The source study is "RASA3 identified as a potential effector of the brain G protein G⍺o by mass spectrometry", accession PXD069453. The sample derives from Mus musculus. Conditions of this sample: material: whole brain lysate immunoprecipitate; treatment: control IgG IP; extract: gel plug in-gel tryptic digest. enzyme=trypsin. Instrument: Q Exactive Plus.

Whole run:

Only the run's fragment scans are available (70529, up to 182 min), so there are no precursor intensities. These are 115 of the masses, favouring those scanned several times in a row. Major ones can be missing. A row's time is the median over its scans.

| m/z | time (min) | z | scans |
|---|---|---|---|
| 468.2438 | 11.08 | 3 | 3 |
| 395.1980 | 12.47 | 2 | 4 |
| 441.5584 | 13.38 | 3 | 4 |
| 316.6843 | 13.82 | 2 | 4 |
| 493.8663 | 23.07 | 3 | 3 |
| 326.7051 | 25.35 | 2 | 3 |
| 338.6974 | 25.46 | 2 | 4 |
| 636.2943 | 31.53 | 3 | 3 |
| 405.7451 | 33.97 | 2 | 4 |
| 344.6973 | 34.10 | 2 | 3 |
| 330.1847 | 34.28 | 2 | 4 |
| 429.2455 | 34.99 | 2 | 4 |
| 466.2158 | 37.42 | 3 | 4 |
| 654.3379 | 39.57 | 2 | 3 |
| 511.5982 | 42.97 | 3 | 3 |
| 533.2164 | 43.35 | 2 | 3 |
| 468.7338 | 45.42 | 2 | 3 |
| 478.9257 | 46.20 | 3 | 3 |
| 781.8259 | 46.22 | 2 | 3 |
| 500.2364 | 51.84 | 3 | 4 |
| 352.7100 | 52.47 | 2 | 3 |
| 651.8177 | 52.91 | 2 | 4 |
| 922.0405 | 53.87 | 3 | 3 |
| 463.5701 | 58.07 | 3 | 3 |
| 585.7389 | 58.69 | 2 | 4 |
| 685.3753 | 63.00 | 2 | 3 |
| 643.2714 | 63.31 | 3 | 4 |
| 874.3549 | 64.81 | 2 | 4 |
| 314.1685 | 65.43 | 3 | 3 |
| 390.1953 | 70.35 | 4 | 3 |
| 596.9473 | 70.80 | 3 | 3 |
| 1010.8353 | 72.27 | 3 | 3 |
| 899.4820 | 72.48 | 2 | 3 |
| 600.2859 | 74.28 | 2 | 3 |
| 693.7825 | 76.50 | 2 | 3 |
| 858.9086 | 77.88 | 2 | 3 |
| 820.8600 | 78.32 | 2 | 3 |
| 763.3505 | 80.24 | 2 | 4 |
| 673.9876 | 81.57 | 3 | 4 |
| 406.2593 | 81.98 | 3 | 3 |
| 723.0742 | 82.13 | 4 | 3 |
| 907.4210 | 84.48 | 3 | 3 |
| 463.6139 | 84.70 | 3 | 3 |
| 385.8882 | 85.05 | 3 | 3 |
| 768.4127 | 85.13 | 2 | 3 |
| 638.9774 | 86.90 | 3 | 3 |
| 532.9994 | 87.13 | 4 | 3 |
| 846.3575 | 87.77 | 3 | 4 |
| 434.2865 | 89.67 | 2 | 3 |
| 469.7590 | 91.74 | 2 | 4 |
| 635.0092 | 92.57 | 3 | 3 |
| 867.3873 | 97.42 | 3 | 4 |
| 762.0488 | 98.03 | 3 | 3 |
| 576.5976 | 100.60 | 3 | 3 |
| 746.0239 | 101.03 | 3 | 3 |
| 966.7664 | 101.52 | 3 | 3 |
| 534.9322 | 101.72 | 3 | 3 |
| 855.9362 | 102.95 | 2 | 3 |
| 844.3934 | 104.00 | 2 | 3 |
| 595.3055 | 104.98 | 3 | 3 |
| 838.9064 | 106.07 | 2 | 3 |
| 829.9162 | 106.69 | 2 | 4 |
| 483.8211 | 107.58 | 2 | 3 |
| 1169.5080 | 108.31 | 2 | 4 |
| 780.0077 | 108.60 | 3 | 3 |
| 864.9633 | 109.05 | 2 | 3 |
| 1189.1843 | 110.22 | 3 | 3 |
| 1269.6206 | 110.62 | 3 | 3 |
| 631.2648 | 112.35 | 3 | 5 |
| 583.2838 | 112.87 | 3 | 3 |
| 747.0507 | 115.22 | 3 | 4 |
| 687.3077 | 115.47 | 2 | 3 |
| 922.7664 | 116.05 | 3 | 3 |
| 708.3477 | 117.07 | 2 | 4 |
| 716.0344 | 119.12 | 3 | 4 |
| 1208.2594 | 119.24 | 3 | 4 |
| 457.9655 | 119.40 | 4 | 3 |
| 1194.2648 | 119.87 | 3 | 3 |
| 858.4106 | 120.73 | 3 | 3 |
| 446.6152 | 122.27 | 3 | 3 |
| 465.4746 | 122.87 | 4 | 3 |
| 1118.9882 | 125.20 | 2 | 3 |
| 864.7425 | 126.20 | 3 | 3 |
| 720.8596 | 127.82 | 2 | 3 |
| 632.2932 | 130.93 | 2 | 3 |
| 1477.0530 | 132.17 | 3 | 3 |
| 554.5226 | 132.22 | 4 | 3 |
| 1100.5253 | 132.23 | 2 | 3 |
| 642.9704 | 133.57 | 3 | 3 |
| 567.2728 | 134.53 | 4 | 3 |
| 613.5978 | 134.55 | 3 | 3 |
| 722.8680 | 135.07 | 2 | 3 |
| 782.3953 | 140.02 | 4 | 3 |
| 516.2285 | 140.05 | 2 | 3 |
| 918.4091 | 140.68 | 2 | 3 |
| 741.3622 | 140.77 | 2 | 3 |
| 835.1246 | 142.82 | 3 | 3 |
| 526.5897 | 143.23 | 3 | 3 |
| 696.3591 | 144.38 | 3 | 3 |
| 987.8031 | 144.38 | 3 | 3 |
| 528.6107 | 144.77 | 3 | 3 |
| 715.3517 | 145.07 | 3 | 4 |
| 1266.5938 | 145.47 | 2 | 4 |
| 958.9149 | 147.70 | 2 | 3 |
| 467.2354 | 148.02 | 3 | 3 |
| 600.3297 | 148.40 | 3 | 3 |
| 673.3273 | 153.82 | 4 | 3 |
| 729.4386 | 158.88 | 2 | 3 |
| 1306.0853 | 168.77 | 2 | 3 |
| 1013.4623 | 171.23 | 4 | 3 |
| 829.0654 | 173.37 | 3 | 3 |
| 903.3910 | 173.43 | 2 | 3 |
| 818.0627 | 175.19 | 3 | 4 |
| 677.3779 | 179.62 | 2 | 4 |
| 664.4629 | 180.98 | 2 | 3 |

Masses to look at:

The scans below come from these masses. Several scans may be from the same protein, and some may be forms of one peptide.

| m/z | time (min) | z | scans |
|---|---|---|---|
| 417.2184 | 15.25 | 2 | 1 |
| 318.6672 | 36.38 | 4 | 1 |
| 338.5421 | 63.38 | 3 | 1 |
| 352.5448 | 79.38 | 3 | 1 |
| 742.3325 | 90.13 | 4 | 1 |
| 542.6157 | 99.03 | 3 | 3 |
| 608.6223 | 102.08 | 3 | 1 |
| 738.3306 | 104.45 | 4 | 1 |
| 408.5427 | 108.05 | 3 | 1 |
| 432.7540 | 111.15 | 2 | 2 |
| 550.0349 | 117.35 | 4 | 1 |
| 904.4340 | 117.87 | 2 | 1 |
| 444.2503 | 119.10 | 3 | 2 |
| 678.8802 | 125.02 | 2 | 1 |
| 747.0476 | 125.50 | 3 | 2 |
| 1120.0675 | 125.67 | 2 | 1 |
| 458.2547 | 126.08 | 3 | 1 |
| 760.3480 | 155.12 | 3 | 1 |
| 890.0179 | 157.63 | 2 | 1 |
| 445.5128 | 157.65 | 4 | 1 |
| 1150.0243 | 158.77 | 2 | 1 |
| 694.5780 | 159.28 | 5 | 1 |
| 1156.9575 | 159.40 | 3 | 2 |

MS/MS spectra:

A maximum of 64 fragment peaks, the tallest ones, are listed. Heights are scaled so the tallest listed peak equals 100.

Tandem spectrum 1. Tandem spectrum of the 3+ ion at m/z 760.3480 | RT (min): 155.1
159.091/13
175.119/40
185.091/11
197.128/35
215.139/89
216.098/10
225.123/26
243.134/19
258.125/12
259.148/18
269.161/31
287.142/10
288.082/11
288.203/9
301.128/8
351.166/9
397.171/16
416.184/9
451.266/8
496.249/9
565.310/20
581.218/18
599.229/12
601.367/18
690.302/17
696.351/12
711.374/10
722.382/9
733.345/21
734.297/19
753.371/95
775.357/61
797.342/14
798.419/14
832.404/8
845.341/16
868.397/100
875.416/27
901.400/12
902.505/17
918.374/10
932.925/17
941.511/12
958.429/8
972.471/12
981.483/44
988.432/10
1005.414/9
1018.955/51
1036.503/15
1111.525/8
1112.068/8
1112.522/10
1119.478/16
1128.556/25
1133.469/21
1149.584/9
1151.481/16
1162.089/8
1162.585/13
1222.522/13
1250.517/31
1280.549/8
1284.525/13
Ion assignments: nothing assigned
Possible peptides: not identified

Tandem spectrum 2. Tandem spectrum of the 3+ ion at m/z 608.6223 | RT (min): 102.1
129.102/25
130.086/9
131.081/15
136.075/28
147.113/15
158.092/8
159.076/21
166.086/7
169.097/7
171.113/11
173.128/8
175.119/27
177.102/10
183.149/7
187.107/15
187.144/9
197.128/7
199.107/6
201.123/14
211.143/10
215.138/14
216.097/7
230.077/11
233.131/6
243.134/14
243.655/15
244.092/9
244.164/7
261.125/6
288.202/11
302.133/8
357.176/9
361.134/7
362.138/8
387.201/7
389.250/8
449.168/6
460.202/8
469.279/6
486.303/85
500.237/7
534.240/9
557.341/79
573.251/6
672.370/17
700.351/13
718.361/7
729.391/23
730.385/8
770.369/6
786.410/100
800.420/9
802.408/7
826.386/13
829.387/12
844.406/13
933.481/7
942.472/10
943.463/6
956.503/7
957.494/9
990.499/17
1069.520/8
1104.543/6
Ion assignments:
131.081: a(2)
158.092: y(1)-NH3
159.076: b(2)
169.097: internal AP
171.113: internal PT-CO
175.119: y(1)
187.144: internal TL-CO
197.128: internal TL-H2O
199.107: internal PT
215.138: internal TL
230.077: internal GGD
233.131: internal M[Oxidation]L-CO
243.655: y(4)++
244.092: internal GDA
261.125: internal M[Oxidation]L
288.202: y(2)
302.133: internal SDV
361.134: b(4)
362.138: internal DVM[Oxidation]
389.250: y(3)
449.168: internal SDVM[Oxidation]
460.202: b(5)
469.279: y(4)-NH3
486.303: y(4)
557.341: y(5)
672.370: y(6)
729.391: y(7)
770.369: b(8)-CH4SO
786.410: y(8)
933.481: y(9)
990.499: y(10)
1104.543: y(11)
Possible peptides:
1. ASSDVM[Oxidation]LNGFGGDAPTLR - 0.99
From: Ankyrin-2 (Ank2, Q8C8R3)

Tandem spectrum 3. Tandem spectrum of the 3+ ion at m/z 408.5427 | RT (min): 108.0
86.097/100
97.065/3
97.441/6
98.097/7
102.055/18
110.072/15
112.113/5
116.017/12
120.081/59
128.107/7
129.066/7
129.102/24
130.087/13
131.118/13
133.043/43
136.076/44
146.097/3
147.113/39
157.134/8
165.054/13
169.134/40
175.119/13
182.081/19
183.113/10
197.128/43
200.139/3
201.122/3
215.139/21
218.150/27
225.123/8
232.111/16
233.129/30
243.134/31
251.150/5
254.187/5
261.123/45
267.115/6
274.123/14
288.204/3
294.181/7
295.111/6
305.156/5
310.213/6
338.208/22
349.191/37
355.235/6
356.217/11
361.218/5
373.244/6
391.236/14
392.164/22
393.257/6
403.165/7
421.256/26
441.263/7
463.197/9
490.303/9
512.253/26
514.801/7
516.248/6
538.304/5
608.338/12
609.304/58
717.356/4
Ion assignments:
86.097: imm(L/I)
102.055: a(1)
129.102: y(1)-H2O
130.087: y(1)-NH3
133.043: imm(C(cam))
136.076: imm(Y)
147.113: y(1)
169.134: internal VP-CO
197.128: internal VP
200.139: y(2)-H2O
201.122: y(2)-NH3
215.139: a(2)
218.150: y(2)
225.123: b(2)-H2O
233.129: internal PY-CO
243.134: b(2)
261.123: internal PY
267.115: internal YM-CO
274.123: internal IC[Carbamidomethyl]
295.111: internal YM
305.156: y(5)++
338.208: b(3)-H2O
349.191: y(3)
356.217: b(3)
392.164: internal PYM
463.197: internal PYMA
512.253: y(4)
516.248: b(4)
609.304: y(5)
Possible peptides:
1. EIIC[Carbamidomethyl]VPYMAK - 0.50
2. ELIC[Carbamidomethyl]VPYMAK - 0.50
The sequence fits with Ile and with Leu.
From: Ankyrin-2 (Ank2, Q8C8R3) (or a close relative)

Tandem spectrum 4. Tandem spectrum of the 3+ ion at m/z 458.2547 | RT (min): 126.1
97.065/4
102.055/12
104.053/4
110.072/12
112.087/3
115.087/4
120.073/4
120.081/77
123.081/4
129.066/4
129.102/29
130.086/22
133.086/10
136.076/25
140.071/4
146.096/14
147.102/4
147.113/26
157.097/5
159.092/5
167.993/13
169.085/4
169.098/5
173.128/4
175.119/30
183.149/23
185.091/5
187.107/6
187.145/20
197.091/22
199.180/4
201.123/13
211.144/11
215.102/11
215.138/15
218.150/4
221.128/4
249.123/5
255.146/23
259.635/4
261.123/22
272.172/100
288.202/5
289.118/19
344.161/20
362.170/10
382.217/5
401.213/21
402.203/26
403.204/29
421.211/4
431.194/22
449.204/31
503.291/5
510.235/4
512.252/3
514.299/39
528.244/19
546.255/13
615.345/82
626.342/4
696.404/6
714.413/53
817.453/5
Ion assignments:
102.055: imm(E)
112.087: imm(R-NH3)
120.081: imm(F)
157.097: internal SP-CO
173.128: internal VT-CO
175.119: y(1)
183.149: internal PI-CO
185.091: internal SP
187.107: a(2)
187.145: internal TL-CO
197.091: b(2)-H2O
201.123: internal VT
211.144: internal PI
215.102: b(2)
215.138: internal TL
221.128: internal TF-CO
249.123: internal TF
255.146: y(2)-NH3
272.172: y(2)
344.161: b(3)-H2O
362.170: b(3)
401.213: y(3)
431.194: b(4)-H2O
449.204: b(4)
514.299: y(4)
528.244: b(5)-H2O
546.255: b(5)
615.345: y(5)
696.404: y(6)-H2O
714.413: y(6)
Possible peptides:
1. [Acetyl]-ATFSPIVTLEPR - 0.90
From: Ankyrin-2 (Ank2, Q8C8R3)

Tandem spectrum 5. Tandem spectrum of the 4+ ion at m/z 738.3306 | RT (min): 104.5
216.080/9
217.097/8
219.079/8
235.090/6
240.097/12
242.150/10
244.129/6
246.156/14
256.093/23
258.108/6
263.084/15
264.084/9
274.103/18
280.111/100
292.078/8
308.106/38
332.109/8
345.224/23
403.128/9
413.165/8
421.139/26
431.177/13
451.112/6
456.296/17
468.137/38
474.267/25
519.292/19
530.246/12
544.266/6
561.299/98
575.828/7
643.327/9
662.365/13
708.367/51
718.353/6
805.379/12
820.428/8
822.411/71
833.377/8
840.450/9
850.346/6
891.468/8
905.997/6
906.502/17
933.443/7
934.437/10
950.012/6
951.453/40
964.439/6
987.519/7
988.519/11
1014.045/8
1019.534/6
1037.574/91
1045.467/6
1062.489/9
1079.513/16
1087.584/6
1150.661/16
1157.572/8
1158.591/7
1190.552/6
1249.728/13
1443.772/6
Ion assignments:
240.097: internal EQ-H2O
244.129: internal DK
246.156: y(2)
258.108: internal EQ
264.084: internal C[Carbamidomethyl]M-CO
280.111: a(2)
292.078: internal C[Carbamidomethyl]M
308.106: b(2)
332.109: internal TDD
345.224: y(3)
468.137: b(3)
474.267: y(4)
561.299: y(5)
708.367: y(6)
805.379: y(7)-NH3
822.411: y(7)
933.443: y(8)-H2O
951.453: y(8)
1062.489: y(9)-NH3
1079.513: y(9)
1190.552: y(10)-NH3
Possible peptides:
1. C[Carbamidomethyl]FC[Carbamidomethyl]MTDDKVDKTLEQQENFSEVAR - 0.90
From: Ankyrin-2 (Ank2, Q8C8R3)

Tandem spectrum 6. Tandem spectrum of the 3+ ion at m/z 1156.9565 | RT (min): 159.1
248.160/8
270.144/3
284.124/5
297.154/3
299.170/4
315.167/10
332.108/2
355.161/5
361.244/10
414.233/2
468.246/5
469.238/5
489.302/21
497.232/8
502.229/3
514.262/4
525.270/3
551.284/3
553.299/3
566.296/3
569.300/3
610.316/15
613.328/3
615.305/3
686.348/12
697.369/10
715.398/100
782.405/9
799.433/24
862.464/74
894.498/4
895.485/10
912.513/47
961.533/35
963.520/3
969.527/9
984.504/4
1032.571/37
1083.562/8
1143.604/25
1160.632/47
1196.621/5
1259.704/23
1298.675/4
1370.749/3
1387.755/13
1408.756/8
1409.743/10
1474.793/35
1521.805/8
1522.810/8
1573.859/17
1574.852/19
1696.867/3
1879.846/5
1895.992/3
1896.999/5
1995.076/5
Ion assignments:
248.160: y(2)
284.124: internal GPE
297.154: internal SNL-H2O
299.170: internal VQA
315.167: internal SNL
355.161: internal PEGA
361.244: y(3)
414.233: internal VVSQ
468.246: b(4)-NH3
489.302: y(5)
553.299: internal PEGGVL
686.348: b(6)
715.398: y(7)
782.405: b(7)-NH3
799.433: b(7)
862.464: y(8)
894.498: b(8)-H2O
895.485: b(8)-NH3
912.513: b(8)
961.533: y(9)
969.527: b(9)
1032.571: y(10)
1143.604: y(11)-NH3
1160.632: y(11)
1259.704: y(12)
1387.755: y(13)
1408.756: b(14)
1474.793: y(14)
1521.805: b(15)
1522.810: b(15) 13C
1573.859: y(15)
1574.852: y(15) 13C
1895.992: b(19)
1896.999: b(19) 13C
1995.076: b(20)
Possible peptides:
1. IKQDSNLIGPEGGVLSSTVVSQVQAVFPEGALTK - 0.99
From: Ankyrin-2 (Ank2, Q8C8R3)

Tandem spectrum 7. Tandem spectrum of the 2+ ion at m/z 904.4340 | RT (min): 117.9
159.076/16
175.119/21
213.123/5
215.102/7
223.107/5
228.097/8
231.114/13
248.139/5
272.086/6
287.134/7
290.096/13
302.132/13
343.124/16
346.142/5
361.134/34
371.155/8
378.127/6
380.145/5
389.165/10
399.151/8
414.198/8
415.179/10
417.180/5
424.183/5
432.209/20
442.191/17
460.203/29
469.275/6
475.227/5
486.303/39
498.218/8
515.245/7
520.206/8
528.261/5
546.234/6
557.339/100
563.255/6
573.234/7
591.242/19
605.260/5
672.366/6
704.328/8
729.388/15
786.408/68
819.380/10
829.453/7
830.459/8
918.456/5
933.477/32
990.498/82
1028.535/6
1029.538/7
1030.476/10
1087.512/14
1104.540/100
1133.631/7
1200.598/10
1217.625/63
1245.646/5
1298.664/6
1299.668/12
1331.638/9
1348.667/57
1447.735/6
Compared with scan 2, this peptide measures about 15.99 Da lighter. Recurring here: scan 2's y(4), y(5), y(6), y(7), y(8), y(9), y(10) and y(11).
Ion assignments:
159.076: b(2)
175.119: y(1)
215.102: internal DV
228.097: b(3)-H2O
231.114: internal VM
272.086: internal SSD-H2O
290.096: internal SSD
302.132: internal SDV
343.124: b(4)-H2O
346.142: internal DVM
361.134: b(4)
389.165: internal SSDV
432.209: a(5)
442.191: b(5)-H2O
460.203: b(5)
469.275: y(4)-NH3
486.303: y(4)
557.339: y(5)
573.234: b(6)-H2O
591.242: b(6)
672.366: y(6)
704.328: b(7)
729.388: y(7)
786.408: y(8)
933.477: y(9)
990.498: y(10)
1087.512: y(11)-NH3
1104.540: y(11)
1200.598: y(12)-NH3
1217.625: y(12)
1331.638: y(13)-NH3
1348.667: y(13)
1447.735: y(14)
Possible peptides:
1. ASSDVMLNGFGGDAPTLR - 0.99
From: Ankyrin-2 (Ank2, Q8C8R3)

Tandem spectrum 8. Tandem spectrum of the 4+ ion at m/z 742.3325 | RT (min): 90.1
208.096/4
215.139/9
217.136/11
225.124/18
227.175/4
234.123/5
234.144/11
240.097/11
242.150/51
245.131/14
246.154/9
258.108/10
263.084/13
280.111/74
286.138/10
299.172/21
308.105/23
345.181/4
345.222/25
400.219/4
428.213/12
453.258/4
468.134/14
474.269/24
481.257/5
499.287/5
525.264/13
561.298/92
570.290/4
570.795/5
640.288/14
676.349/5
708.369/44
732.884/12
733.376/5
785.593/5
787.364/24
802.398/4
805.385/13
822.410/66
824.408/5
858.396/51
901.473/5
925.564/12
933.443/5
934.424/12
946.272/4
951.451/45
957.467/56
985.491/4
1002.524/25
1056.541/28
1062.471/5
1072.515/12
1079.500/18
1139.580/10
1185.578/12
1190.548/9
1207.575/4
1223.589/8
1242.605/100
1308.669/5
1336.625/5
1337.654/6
Against scan 5, the neutral mass is about 16.01 Da heavier. Shared peaks include scan 5's y(2), y(3), y(4), y(5), y(6), y(7), y(8) and y(9).
Ion assignments:
215.139: internal TL
240.097: internal EQ-H2O
246.154: y(2)
258.108: internal EQ
280.111: a(2)
308.105: b(2)
345.222: y(3)
468.134: b(3)
474.269: y(4)
561.298: y(5)
708.369: y(6)
805.385: y(7)-NH3
822.410: y(7)
933.443: y(8)-H2O
934.424: y(8)-NH3
946.272: b(7)
951.451: y(8)
1002.524: y(17)-NH3++
1062.471: y(9)-NH3
1079.500: y(9)
1190.548: y(10)-NH3
1207.575: y(10)
1336.625: y(11)
Possible peptides:
1. C[Carbamidomethyl]FC[Carbamidomethyl]M[Oxidation]TDDKVDKTLEQQENFSEVAR - 0.99
From: Ankyrin-2 (Ank2, Q8C8R3)
Apparently also in the isolation window: LQGEVVAFDYQSK, 2+, precursor 742.37. Ions: y(2) 234.144, b(2) 242.150, b(3) 299.172, b(4) 428.213, y(4) 525.264, y(5) 640.288, y(6) 787.364, y(7) 858.396, y(8) 957.467, y(10) 1185.578, y(11) 1242.605

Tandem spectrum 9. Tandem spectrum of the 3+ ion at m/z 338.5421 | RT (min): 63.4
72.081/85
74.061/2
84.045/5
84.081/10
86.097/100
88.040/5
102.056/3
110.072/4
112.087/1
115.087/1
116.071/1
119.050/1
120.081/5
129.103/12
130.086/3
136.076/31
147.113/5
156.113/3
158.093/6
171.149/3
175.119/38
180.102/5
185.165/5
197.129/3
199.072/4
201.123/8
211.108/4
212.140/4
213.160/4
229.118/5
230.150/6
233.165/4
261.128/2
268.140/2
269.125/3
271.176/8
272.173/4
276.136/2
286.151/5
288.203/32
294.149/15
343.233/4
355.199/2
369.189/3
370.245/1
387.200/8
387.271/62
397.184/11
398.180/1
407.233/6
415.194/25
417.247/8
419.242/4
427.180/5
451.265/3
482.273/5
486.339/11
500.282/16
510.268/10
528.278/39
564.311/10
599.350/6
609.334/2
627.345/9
Ion assignments:
72.081: imm(V)
84.045: imm(E-H2O)
86.097: imm(L/I)
102.056: a(1)
112.087: imm(R-NH3)
158.093: y(1)-NH3
175.119: y(1)
185.165: internal LV-CO
213.160: internal LV
268.140: b(2)-H2O
269.125: b(2)-NH3
271.176: y(2)-NH3
286.151: b(2)
288.203: y(2)
355.199: b(6)-NH3++
370.245: y(3)-NH3
387.200: a(3)
387.271: y(3)
397.184: b(3)-H2O
415.194: b(3)
486.339: y(4)
500.282: a(4)
510.268: b(4)-H2O
528.278: b(4)
599.350: a(5)
609.334: b(5)-H2O
627.345: b(5)
Possible peptides:
1. ERELVVLR - 0.99
From: Ankyrin-2 (Ank2, Q8C8R3)

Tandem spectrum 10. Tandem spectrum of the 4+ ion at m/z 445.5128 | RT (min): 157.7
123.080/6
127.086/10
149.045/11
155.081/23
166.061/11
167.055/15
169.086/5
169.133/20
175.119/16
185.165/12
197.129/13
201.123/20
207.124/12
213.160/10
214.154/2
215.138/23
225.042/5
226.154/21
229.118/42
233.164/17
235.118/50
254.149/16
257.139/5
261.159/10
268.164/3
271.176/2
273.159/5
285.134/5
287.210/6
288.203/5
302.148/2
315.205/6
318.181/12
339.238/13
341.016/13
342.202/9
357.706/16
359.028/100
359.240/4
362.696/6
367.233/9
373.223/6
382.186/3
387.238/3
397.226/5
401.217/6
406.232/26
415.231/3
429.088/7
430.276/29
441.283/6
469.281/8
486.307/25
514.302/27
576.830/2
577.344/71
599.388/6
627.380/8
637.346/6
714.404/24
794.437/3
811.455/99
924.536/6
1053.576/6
Ion assignments:
127.086: internal GP-CO
155.081: internal GP
169.133: internal PV-CO
175.119: y(1)
185.165: internal VI-CO
197.129: internal PV
201.123: internal VE-CO
207.124: internal PH-CO
213.160: internal VI
229.118: internal VE
233.164: a(2)
235.118: internal PH
254.149: internal GPV
257.139: internal HF-CO
261.159: b(2)
268.164: internal LGP
271.176: y(2)-NH3
285.134: internal HF
288.203: y(2)
318.181: b(3)
342.202: internal IVE
357.706: y(6)++
359.240: y(3)
367.233: internal LGPV
382.186: internal PHF
387.238: a(4)
397.226: b(4)-H2O
406.232: y(7)++
415.231: b(4)
430.276: y(4)
486.307: a(5)
514.302: b(5)
576.830: y(10)++
577.344: y(5)
599.388: a(6)
627.380: b(6)
637.346: internal PHFAAL
714.404: y(6)
794.437: y(7)-NH3
811.455: y(7)
924.536: y(8)
1053.576: y(9)
Possible peptides:
1. FLGPVIVEIPHFAALR - 0.99
From: Ankyrin-2 (Ank2, Q8C8R3)

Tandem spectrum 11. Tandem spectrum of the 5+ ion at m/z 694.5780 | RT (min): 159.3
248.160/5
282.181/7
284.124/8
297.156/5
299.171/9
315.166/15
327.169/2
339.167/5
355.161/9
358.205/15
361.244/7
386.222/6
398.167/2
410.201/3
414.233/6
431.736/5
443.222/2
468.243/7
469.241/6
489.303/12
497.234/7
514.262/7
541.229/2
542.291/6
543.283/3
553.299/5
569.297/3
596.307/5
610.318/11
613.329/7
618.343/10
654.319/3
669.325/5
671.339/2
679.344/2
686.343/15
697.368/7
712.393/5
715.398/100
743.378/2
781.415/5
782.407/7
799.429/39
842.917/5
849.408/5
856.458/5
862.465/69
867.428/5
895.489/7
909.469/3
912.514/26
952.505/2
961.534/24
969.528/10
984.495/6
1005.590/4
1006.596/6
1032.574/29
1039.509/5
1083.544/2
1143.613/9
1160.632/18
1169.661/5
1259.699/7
Same neutral mass as scan 6, at another charge and at about the same time. Recurring here: scan 6's y(3), y(5), y(7), y(8), y(9), y(10), y(11) and y(12).
Ion assignments:
248.160: y(2)
284.124: internal GPE
297.156: internal SNL-H2O
299.171: internal VQA
315.166: internal SNL
355.161: internal PEGA
358.205: y(7)++
361.244: y(3)
414.233: internal VVSQ
431.736: y(8)++
443.222: internal SQVQ
468.243: b(4)-NH3
489.303: y(5)
553.299: internal PEGGVL
618.343: y(6)
669.325: b(6)-NH3
686.343: b(6)
715.398: y(7)
781.415: b(7)-H2O
782.407: b(7)-NH3
799.429: b(7)
862.465: y(8)
895.489: b(8)-NH3
912.514: b(8)
952.505: b(9)-NH3
961.534: y(9)
969.528: b(9)
1032.574: y(10)
1143.613: y(11)-NH3
1160.632: y(11)
1259.699: y(12)
Possible peptides:
1. IKQDSNLIGPEGGVLSSTVVSQVQAVFPEGALTK - 0.90
From: Ankyrin-2 (Ank2, Q8C8R3)

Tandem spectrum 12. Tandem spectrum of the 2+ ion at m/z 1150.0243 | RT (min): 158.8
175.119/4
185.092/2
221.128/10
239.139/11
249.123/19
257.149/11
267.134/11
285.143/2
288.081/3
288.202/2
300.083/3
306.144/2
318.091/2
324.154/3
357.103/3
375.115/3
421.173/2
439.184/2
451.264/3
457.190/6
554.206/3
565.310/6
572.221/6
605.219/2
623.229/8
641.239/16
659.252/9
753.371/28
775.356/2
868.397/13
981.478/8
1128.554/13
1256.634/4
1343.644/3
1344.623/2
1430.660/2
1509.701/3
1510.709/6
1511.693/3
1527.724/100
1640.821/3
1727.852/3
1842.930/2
Ion assignments:
175.119: y(1)
185.092: internal PS
257.149: a(2)
267.134: b(2)-H2O
285.143: b(2)
288.081: internal GDD
288.202: y(2)
300.083: internal DDS-H2O
318.091: internal DDS
324.154: b(3)-H2O
375.115: internal GDDS
439.184: b(4)-H2O
451.264: y(3)
457.190: b(4)
554.206: b(5)-H2O
565.310: y(4)
572.221: b(5)
641.239: b(6)-H2O
659.252: b(6)
753.371: y(6)
868.397: y(7)
981.478: y(8)
1128.554: y(9)
1256.634: y(10)
1343.644: y(11)
1430.660: y(12)
1509.701: y(13)-H2O
1510.709: y(13)-NH3
1527.724: y(13)
1640.821: y(14)
1727.852: y(15)
Possible peptides:
1. [Acetyl]-ELGDDSLPSSQFLDGMNYLR - 0.70
2. something unlisted - 0.30
From: Ankyrin-2 (Ank2, Q8C8R3), if the peptide is right

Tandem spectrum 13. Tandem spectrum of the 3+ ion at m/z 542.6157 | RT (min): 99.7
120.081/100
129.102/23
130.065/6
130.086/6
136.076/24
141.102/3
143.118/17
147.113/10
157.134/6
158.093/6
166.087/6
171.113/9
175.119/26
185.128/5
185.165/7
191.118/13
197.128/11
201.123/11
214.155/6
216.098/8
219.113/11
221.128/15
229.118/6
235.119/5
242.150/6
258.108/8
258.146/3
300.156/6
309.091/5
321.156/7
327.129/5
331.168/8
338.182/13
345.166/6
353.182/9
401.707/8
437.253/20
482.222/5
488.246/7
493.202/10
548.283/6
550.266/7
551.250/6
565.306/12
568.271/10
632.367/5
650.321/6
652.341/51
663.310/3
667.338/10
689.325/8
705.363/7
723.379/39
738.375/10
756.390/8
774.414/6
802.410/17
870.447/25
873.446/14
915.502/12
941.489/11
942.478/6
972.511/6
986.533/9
Ion assignments:
120.081: imm(F)
136.076: imm(Y)
143.118: internal VA-CO
158.093: y(1)-NH3
171.113: internal VA
175.119: y(1)
191.118: internal AF-CO
214.155: a(2)
216.098: internal SQ
219.113: internal AF
242.150: b(2)
258.108: internal QE
258.146: internal SVA
321.156: y(2)-NH3
338.182: y(2)
353.182: b(3)-NH3
437.253: y(3)
482.222: b(4)-NH3
548.283: y(4)-NH3
565.306: y(4)
568.271: b(5)-H2O
652.341: y(5)
667.338: b(6)-H2O
705.363: y(6)-H2O
723.379: y(6)
738.375: b(7)-H2O
756.390: b(7)
870.447: y(7)
941.489: y(8)
Possible peptides:
1. QIQESVAFASQVYR - 0.99
From: Ankyrin-2 (Ank2, Q8C8R3)

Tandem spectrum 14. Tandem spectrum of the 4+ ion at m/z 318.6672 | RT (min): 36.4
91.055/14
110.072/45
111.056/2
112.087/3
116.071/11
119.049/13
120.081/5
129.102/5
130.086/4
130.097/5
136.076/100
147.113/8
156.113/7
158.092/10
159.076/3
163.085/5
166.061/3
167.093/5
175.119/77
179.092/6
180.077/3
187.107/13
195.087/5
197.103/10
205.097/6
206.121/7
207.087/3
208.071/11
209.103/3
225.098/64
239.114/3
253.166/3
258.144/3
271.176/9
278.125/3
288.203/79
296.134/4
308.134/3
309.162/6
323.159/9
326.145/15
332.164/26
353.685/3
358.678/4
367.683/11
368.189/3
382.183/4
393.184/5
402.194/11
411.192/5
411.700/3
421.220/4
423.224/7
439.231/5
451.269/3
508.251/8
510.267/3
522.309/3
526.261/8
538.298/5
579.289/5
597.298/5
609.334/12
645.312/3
Ion assignments:
110.072: imm(H)
112.087: imm(R-NH3)
136.076: imm(Y)
158.092: y(1)-NH3
159.076: internal AS
175.119: y(1)
197.103: a(2)
207.087: b(2)-H2O
209.103: internal HA
225.098: b(2)
239.114: internal HT
271.176: y(2)-NH3
278.125: internal SHA-H2O
288.203: y(2)
296.134: internal SHA
308.134: b(3)-H2O
323.159: b(6)-H2O++
326.145: b(3)
332.164: b(6)++
358.678: b(7)-H2O++
367.683: b(7)++
402.194: b(8)-H2O++
421.220: b(4)-H2O
439.231: b(4)
451.269: y(3)
508.251: b(5)-H2O
526.261: b(5)
538.298: y(4)
609.334: y(5)
645.312: b(6)-H2O
Possible peptides:
1. SHTLSHASYLR - 0.99
From: Ankyrin-2 (Ank2, Q8C8R3)

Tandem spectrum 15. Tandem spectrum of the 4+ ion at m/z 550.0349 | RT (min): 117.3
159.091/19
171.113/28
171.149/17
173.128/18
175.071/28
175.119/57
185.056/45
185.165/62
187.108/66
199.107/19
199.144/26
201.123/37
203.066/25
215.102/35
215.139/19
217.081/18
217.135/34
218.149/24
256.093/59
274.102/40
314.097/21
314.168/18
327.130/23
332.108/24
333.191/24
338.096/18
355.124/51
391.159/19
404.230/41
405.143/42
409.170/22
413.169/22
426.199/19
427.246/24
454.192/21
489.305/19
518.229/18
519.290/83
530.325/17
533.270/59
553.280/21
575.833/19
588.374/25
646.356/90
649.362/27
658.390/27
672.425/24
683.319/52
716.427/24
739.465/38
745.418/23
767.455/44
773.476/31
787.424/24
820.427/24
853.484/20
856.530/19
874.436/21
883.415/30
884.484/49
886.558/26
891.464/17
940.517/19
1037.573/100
Ion assignments:
175.071: a(2)
185.056: b(2)-H2O
201.123: y(2)-NH3
203.066: b(2)
218.149: y(2)
256.093: b(3)-H2O
274.102: b(3)
314.097: internal DDT-H2O
332.108: internal DDT
405.143: b(4)
427.246: y(8)++
489.305: y(5)
518.229: b(5)
519.290: y(10)++
575.833: y(11)++
588.374: y(6)
716.427: y(7)
853.484: y(8)
940.517: y(9)
1037.573: y(10)
Possible peptides:
1. DSAMIDDTVVIPSHQVSALAK - 0.99
From: Ankyrin-2 (Ank2, Q8C8R3)
Apparently also in the isolation window: GPLRPFVPEQELLR, 3+, precursor 550.98. Ions: y(1) 175.119, y(4) 530.325, y(5) 658.390, b(7) 767.455, y(6) 787.424, y(7) 884.484

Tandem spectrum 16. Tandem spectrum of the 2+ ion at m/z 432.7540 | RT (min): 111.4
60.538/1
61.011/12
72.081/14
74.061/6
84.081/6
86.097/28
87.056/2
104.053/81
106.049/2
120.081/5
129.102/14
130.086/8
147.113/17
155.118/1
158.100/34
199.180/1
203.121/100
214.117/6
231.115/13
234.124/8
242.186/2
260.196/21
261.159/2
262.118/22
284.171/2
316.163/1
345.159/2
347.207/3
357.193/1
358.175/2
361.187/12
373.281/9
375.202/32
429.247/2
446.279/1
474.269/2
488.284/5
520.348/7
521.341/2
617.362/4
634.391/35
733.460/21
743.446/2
Ion assignments:
72.081: imm(V)
84.081: imm(K-NH3)
86.097: imm(L/I)
87.056: imm(N)
104.053: imm(M)
120.081: imm(F)
129.102: y(1)-H2O
130.086: y(1)-NH3
147.113: y(1)
203.121: a(2)
214.117: internal VN
231.115: b(2)
234.124: internal NF-CO
242.186: y(2)-H2O
260.196: y(2)
261.159: internal FL
262.118: internal NF
345.159: b(3)
361.187: internal VNF
373.281: y(3)
375.202: internal NFL
474.269: internal VNFL
488.284: internal NFLL
520.348: y(4)
617.362: y(5)-NH3
634.391: y(5)
733.460: y(6)
Possible peptides:
1. MVNFLLK - 0.99
From: Ankyrin-2 (Ank2, Q8C8R3)

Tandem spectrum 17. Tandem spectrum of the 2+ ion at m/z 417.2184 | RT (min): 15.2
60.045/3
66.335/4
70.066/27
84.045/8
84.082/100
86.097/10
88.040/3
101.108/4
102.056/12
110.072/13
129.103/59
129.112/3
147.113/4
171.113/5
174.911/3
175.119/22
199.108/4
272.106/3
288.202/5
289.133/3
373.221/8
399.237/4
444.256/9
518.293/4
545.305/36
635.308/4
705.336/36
Ion assignments:
70.066: imm(P)
84.082: imm(K-NH3)
101.108: a(1)
175.119: y(1)
272.106: b(2)-NH3
289.133: b(2)
373.221: y(3)
444.256: y(4)
545.305: y(5)
705.336: y(6)
Possible peptides:
1. KC[Carbamidomethyl]TAPTR - 0.99
From: Ankyrin-2 (Ank2, Q8C8R3) (or a close relative)

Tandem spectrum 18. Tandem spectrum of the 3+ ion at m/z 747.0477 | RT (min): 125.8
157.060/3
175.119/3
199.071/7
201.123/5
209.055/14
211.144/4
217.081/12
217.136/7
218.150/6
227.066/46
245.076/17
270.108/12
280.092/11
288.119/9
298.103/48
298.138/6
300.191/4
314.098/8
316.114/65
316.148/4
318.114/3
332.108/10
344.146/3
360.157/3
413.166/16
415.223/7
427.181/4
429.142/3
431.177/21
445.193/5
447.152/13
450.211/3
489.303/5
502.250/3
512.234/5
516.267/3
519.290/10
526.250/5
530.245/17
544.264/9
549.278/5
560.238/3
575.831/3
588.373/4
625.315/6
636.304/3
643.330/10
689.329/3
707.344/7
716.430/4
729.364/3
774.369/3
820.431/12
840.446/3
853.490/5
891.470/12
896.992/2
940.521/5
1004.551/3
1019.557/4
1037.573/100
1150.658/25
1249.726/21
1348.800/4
Relative to scan 15, the neutral mass is about 42.01 Da heavier. The peaks in common include scan 15's y(5), y(6), y(7), y(8), y(9), y(10), y(10)++ and y(11)++. Moved by the same mass: that scan's b(2) to 245.076, b(3) to 316.114, b(4) to 447.152, b(5) to 560.238.
Ion assignments:
201.123: y(2)-NH3
211.144: internal IP
217.081: a(2)
218.150: y(2)
227.066: b(2)-H2O
245.076: b(2)
288.119: a(3)
298.103: b(3)-H2O
298.138: internal DTV-H2O
300.191: internal TVV
314.098: internal DDT-H2O
316.114: b(3)
316.148: internal DTV
332.108: internal DDT
344.146: internal IDD
360.157: internal MID
429.142: b(4)-H2O
431.177: internal DDTV
445.193: internal IDDT
447.152: b(4)
450.211: internal PSHQ
489.303: y(5)
519.290: y(10)++
549.278: internal PSHQV
560.238: b(5)
575.831: y(11)++
588.373: y(6)
716.430: y(7)
840.446: y(16)++
853.490: y(8)
896.992: y(17)++
940.521: y(9)
1019.557: y(10)-H2O
1037.573: y(10)
1150.658: y(11)
1249.726: y(12)
1348.800: y(13)
Possible peptides:
1. [Acetyl]-DSAMIDDTVVIPSHQVSALAK - 0.90
From: Ankyrin-2 (Ank2, Q8C8R3)

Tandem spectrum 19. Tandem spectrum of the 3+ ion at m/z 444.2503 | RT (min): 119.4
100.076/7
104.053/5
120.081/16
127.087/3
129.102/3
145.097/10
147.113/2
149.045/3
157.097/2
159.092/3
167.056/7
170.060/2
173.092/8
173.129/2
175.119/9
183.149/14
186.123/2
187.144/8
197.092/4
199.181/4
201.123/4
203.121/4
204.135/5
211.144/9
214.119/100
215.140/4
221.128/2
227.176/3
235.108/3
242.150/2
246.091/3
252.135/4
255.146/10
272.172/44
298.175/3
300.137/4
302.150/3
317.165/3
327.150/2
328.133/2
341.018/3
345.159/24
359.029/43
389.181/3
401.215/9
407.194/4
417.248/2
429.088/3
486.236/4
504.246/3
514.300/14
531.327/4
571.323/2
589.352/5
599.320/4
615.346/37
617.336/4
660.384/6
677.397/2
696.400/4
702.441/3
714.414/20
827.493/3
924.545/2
Against scan 4, the neutral mass is about 42.01 Da lighter. The peaks in common include scan 4's y(1), y(2), y(3), y(4), y(5) and y(6). Shifted by that mass: that scan's b(2) to 173.092, b(4) to 407.194, b(5) to 504.246.
Ion assignments:
120.081: imm(F)
145.097: a(2)
173.092: b(2)
173.129: internal VT-CO
175.119: y(1)
183.149: internal PI-CO
187.144: internal TL-CO
201.123: internal VT
211.144: internal PI
215.140: internal TL
235.108: internal FS
255.146: y(2)-NH3
272.172: y(2)
298.175: internal SPI
302.150: b(3)-H2O
389.181: b(4)-H2O
401.215: y(3)
407.194: b(4)
486.236: b(5)-H2O
504.246: b(5)
514.300: y(4)
571.323: y(10)-NH3++
599.320: b(6)-H2O
615.346: y(5)
617.336: b(6)
696.400: y(6)-H2O
714.414: y(6)
827.493: y(7)
924.545: y(8)
Possible peptides:
1. ATFSPIVTLEPR - 0.99
From: Ankyrin-2 (Ank2, Q8C8R3)

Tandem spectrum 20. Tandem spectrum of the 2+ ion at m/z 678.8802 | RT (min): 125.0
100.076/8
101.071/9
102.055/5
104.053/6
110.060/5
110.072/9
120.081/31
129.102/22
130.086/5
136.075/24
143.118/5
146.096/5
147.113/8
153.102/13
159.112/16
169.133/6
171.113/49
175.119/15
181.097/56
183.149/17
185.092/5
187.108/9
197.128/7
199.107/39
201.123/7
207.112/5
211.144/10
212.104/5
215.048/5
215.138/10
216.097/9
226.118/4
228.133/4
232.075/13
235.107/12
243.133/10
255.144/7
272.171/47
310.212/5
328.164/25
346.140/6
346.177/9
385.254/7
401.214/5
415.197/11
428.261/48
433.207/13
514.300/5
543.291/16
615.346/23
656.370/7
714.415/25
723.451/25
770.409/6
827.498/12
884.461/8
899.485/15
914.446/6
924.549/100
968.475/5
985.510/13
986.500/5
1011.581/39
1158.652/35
Against scan 19, the neutral mass is about 26.02 Da heavier. Shared peaks include scan 19's y(1), y(2), y(3), y(4), y(5), y(6), y(7) and y(8). Shifted by that mass: that scan's b(2) to 199.107, b(4) to 433.207.
Ion assignments:
102.055: imm(E)
120.081: imm(F)
171.113: a(2)
175.119: y(1)
181.097: b(2)-H2O
183.149: internal PI-CO
185.092: internal SP
197.128: internal TL-H2O
199.107: b(2)
201.123: internal VT
207.112: internal FS-CO
211.144: internal PI
215.138: internal TL
235.107: internal FS
243.133: internal LE
255.144: y(2)-NH3
272.171: y(2)
310.212: internal PIV
328.164: b(3)-H2O
346.177: b(3)
401.214: y(3)
415.197: b(4)-H2O
433.207: b(4)
514.300: y(4)
615.346: y(5)
714.415: y(6)
827.498: y(7)
924.549: y(8)
1011.581: y(9)
1158.652: y(10)
Possible peptides:
1. [Delta:H(2)C(2)]-ATFSPIVTLEPR - 0.85
2. something unlisted - 0.15
From: Ankyrin-2 (Ank2, Q8C8R3)

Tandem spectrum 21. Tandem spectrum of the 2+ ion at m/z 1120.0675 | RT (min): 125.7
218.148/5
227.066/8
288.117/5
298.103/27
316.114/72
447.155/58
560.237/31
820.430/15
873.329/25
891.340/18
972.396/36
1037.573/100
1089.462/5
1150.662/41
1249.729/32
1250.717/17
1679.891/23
Ion assignments:
218.148: y(2)
227.066: b(2)-H2O
288.117: a(3)
298.103: b(3)-H2O
316.114: b(3)
447.155: b(4)
560.237: b(5)
873.329: b(8)-H2O
891.340: b(8)
972.396: b(9)-H2O
1037.573: y(10)
1089.462: b(10)
1150.662: y(11)
1249.729: y(12)
1679.891: y(16)
Possible peptides:
1. [Acetyl]-DSAMIDDTVVIPSHQVSALAK - 0.40
2. something unlisted - 0.60
From: Ankyrin-2 (Ank2, Q8C8R3), if the peptide is right

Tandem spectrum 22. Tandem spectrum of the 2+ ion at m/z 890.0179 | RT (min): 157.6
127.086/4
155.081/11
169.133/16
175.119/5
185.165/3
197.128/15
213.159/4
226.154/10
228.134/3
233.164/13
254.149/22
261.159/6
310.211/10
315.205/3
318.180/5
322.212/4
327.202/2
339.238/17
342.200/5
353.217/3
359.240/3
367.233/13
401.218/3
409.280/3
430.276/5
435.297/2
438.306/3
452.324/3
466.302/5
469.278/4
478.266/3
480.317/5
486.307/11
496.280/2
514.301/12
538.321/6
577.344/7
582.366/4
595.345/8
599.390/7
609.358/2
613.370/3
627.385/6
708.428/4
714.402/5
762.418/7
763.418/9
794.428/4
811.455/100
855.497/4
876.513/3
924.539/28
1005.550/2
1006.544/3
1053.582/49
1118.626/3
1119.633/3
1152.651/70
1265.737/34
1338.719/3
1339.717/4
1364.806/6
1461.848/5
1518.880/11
The same neutral mass as scan 10, in a different charge state and at about the same time. The peaks in common include scan 10's y(1), y(3), y(4), y(5), y(6), y(7), y(8) and y(9).
Ion assignments:
127.086: internal GP-CO
155.081: internal GP
169.133: internal PV-CO
175.119: y(1)
185.165: internal VI-CO
197.128: internal PV
213.159: internal VI
233.164: a(2)
254.149: internal GPV
261.159: b(2)
310.211: internal PVI
318.180: b(3)
342.200: internal IVE
359.240: y(3)
367.233: internal LGPV
409.280: internal PVIV
430.276: y(4)
486.307: a(5)
514.301: b(5)
538.321: internal PVIVE
577.344: y(5)
599.390: a(6)
627.385: b(6)
714.402: y(6)
794.428: y(7)-NH3
811.455: y(7)
855.497: b(8)
924.539: y(8)
1053.582: y(9)
1152.651: y(10)
1265.737: y(11)
1364.806: y(12)
1461.848: y(13)
1518.880: y(14)
Possible peptides:
1. FLGPVIVEIPHFAALR - 0.99
From: Ankyrin-2 (Ank2, Q8C8R3)

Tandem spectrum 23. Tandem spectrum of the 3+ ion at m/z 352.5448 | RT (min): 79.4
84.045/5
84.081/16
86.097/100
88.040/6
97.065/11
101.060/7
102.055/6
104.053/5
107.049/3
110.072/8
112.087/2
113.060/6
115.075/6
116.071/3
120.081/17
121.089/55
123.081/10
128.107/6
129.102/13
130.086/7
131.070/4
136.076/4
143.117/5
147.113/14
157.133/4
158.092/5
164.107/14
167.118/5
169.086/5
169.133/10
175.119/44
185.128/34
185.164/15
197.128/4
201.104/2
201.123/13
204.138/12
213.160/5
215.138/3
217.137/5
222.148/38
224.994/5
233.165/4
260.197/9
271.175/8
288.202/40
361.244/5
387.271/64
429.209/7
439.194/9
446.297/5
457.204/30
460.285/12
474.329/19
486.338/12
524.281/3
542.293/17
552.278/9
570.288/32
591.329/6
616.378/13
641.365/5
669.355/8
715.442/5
Ion assignments: nothing assigned
Possible peptides: no peptide assigned

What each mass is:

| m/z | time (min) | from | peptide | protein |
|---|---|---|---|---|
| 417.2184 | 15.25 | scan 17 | KC[Carbamidomethyl]TAPTR | Ank2 (or a close relative) |
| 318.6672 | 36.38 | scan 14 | SHTLSHASYLR | Ank2 |
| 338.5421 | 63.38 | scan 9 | ERELVVLR | Ank2 |
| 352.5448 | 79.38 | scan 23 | no label | - |
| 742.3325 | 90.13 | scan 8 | C[Carbamidomethyl]FC[Carbamidomethyl]M[Oxidation]TDDKVDKTLEQQENFSEVAR | Ank2 |
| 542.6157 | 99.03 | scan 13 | QIQESVAFASQVYR | Ank2 |
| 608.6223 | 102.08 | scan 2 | ASSDVM[Oxidation]LNGFGGDAPTLR | Ank2 |
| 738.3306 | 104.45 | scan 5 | C[Carbamidomethyl]FC[Carbamidomethyl]MTDDKVDKTLEQQENFSEVAR | Ank2 |
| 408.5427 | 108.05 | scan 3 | EIIC[Carbamidomethyl]VPYMAK (I or L uncertain) | Ank2 (or a close relative) |
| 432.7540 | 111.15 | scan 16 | MVNFLLK | Ank2 |
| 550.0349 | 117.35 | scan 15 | DSAMIDDTVVIPSHQVSALAK | Ank2 |
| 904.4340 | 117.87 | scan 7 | ASSDVMLNGFGGDAPTLR | Ank2 |
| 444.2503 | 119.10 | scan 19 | ATFSPIVTLEPR | Ank2 |
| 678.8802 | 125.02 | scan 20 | [Delta:H(2)C(2)]-ATFSPIVTLEPR | Ank2 |
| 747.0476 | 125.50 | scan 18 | [Acetyl]-DSAMIDDTVVIPSHQVSALAK | Ank2 |
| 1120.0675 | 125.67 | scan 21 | [Acetyl]-DSAMIDDTVVIPSHQVSALAK (only a guess) | Ank2, if the peptide is right |
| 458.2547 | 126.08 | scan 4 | [Acetyl]-ATFSPIVTLEPR | Ank2 |
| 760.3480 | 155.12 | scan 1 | no label | - |
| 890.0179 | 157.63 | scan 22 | FLGPVIVEIPHFAALR | Ank2 |
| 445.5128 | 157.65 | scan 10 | FLGPVIVEIPHFAALR | Ank2 |
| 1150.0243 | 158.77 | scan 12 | [Acetyl]-ELGDDSLPSSQFLDGMNYLR (uncertain) | Ank2, if the peptide is right |
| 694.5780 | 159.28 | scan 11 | IKQDSNLIGPEGGVLSSTVVSQVQAVFPEGALTK | Ank2 |
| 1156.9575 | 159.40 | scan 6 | IKQDSNLIGPEGGVLSSTVVSQVQAVFPEGALTK | Ank2 |

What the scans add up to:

- Scans 2, 3, 4, 5, 6, 7, 8, 9, 10, 11, 13, 14, 15, 16, 17, 18, 19, 20 and 22: 12 peptides of Ankyrin-2 (Ank2, Q8C8R3). These scans cover residues 743-749, 907-938, 997-1003, 1040-1055, 1058-1065, 1124-1157, 1181-1192, 1209-1226, 1273-1296 and 1313-1336 of its 3898 residues. 2 of the peptides could also come from a close relative. Scans 12 and 21 may belong here too.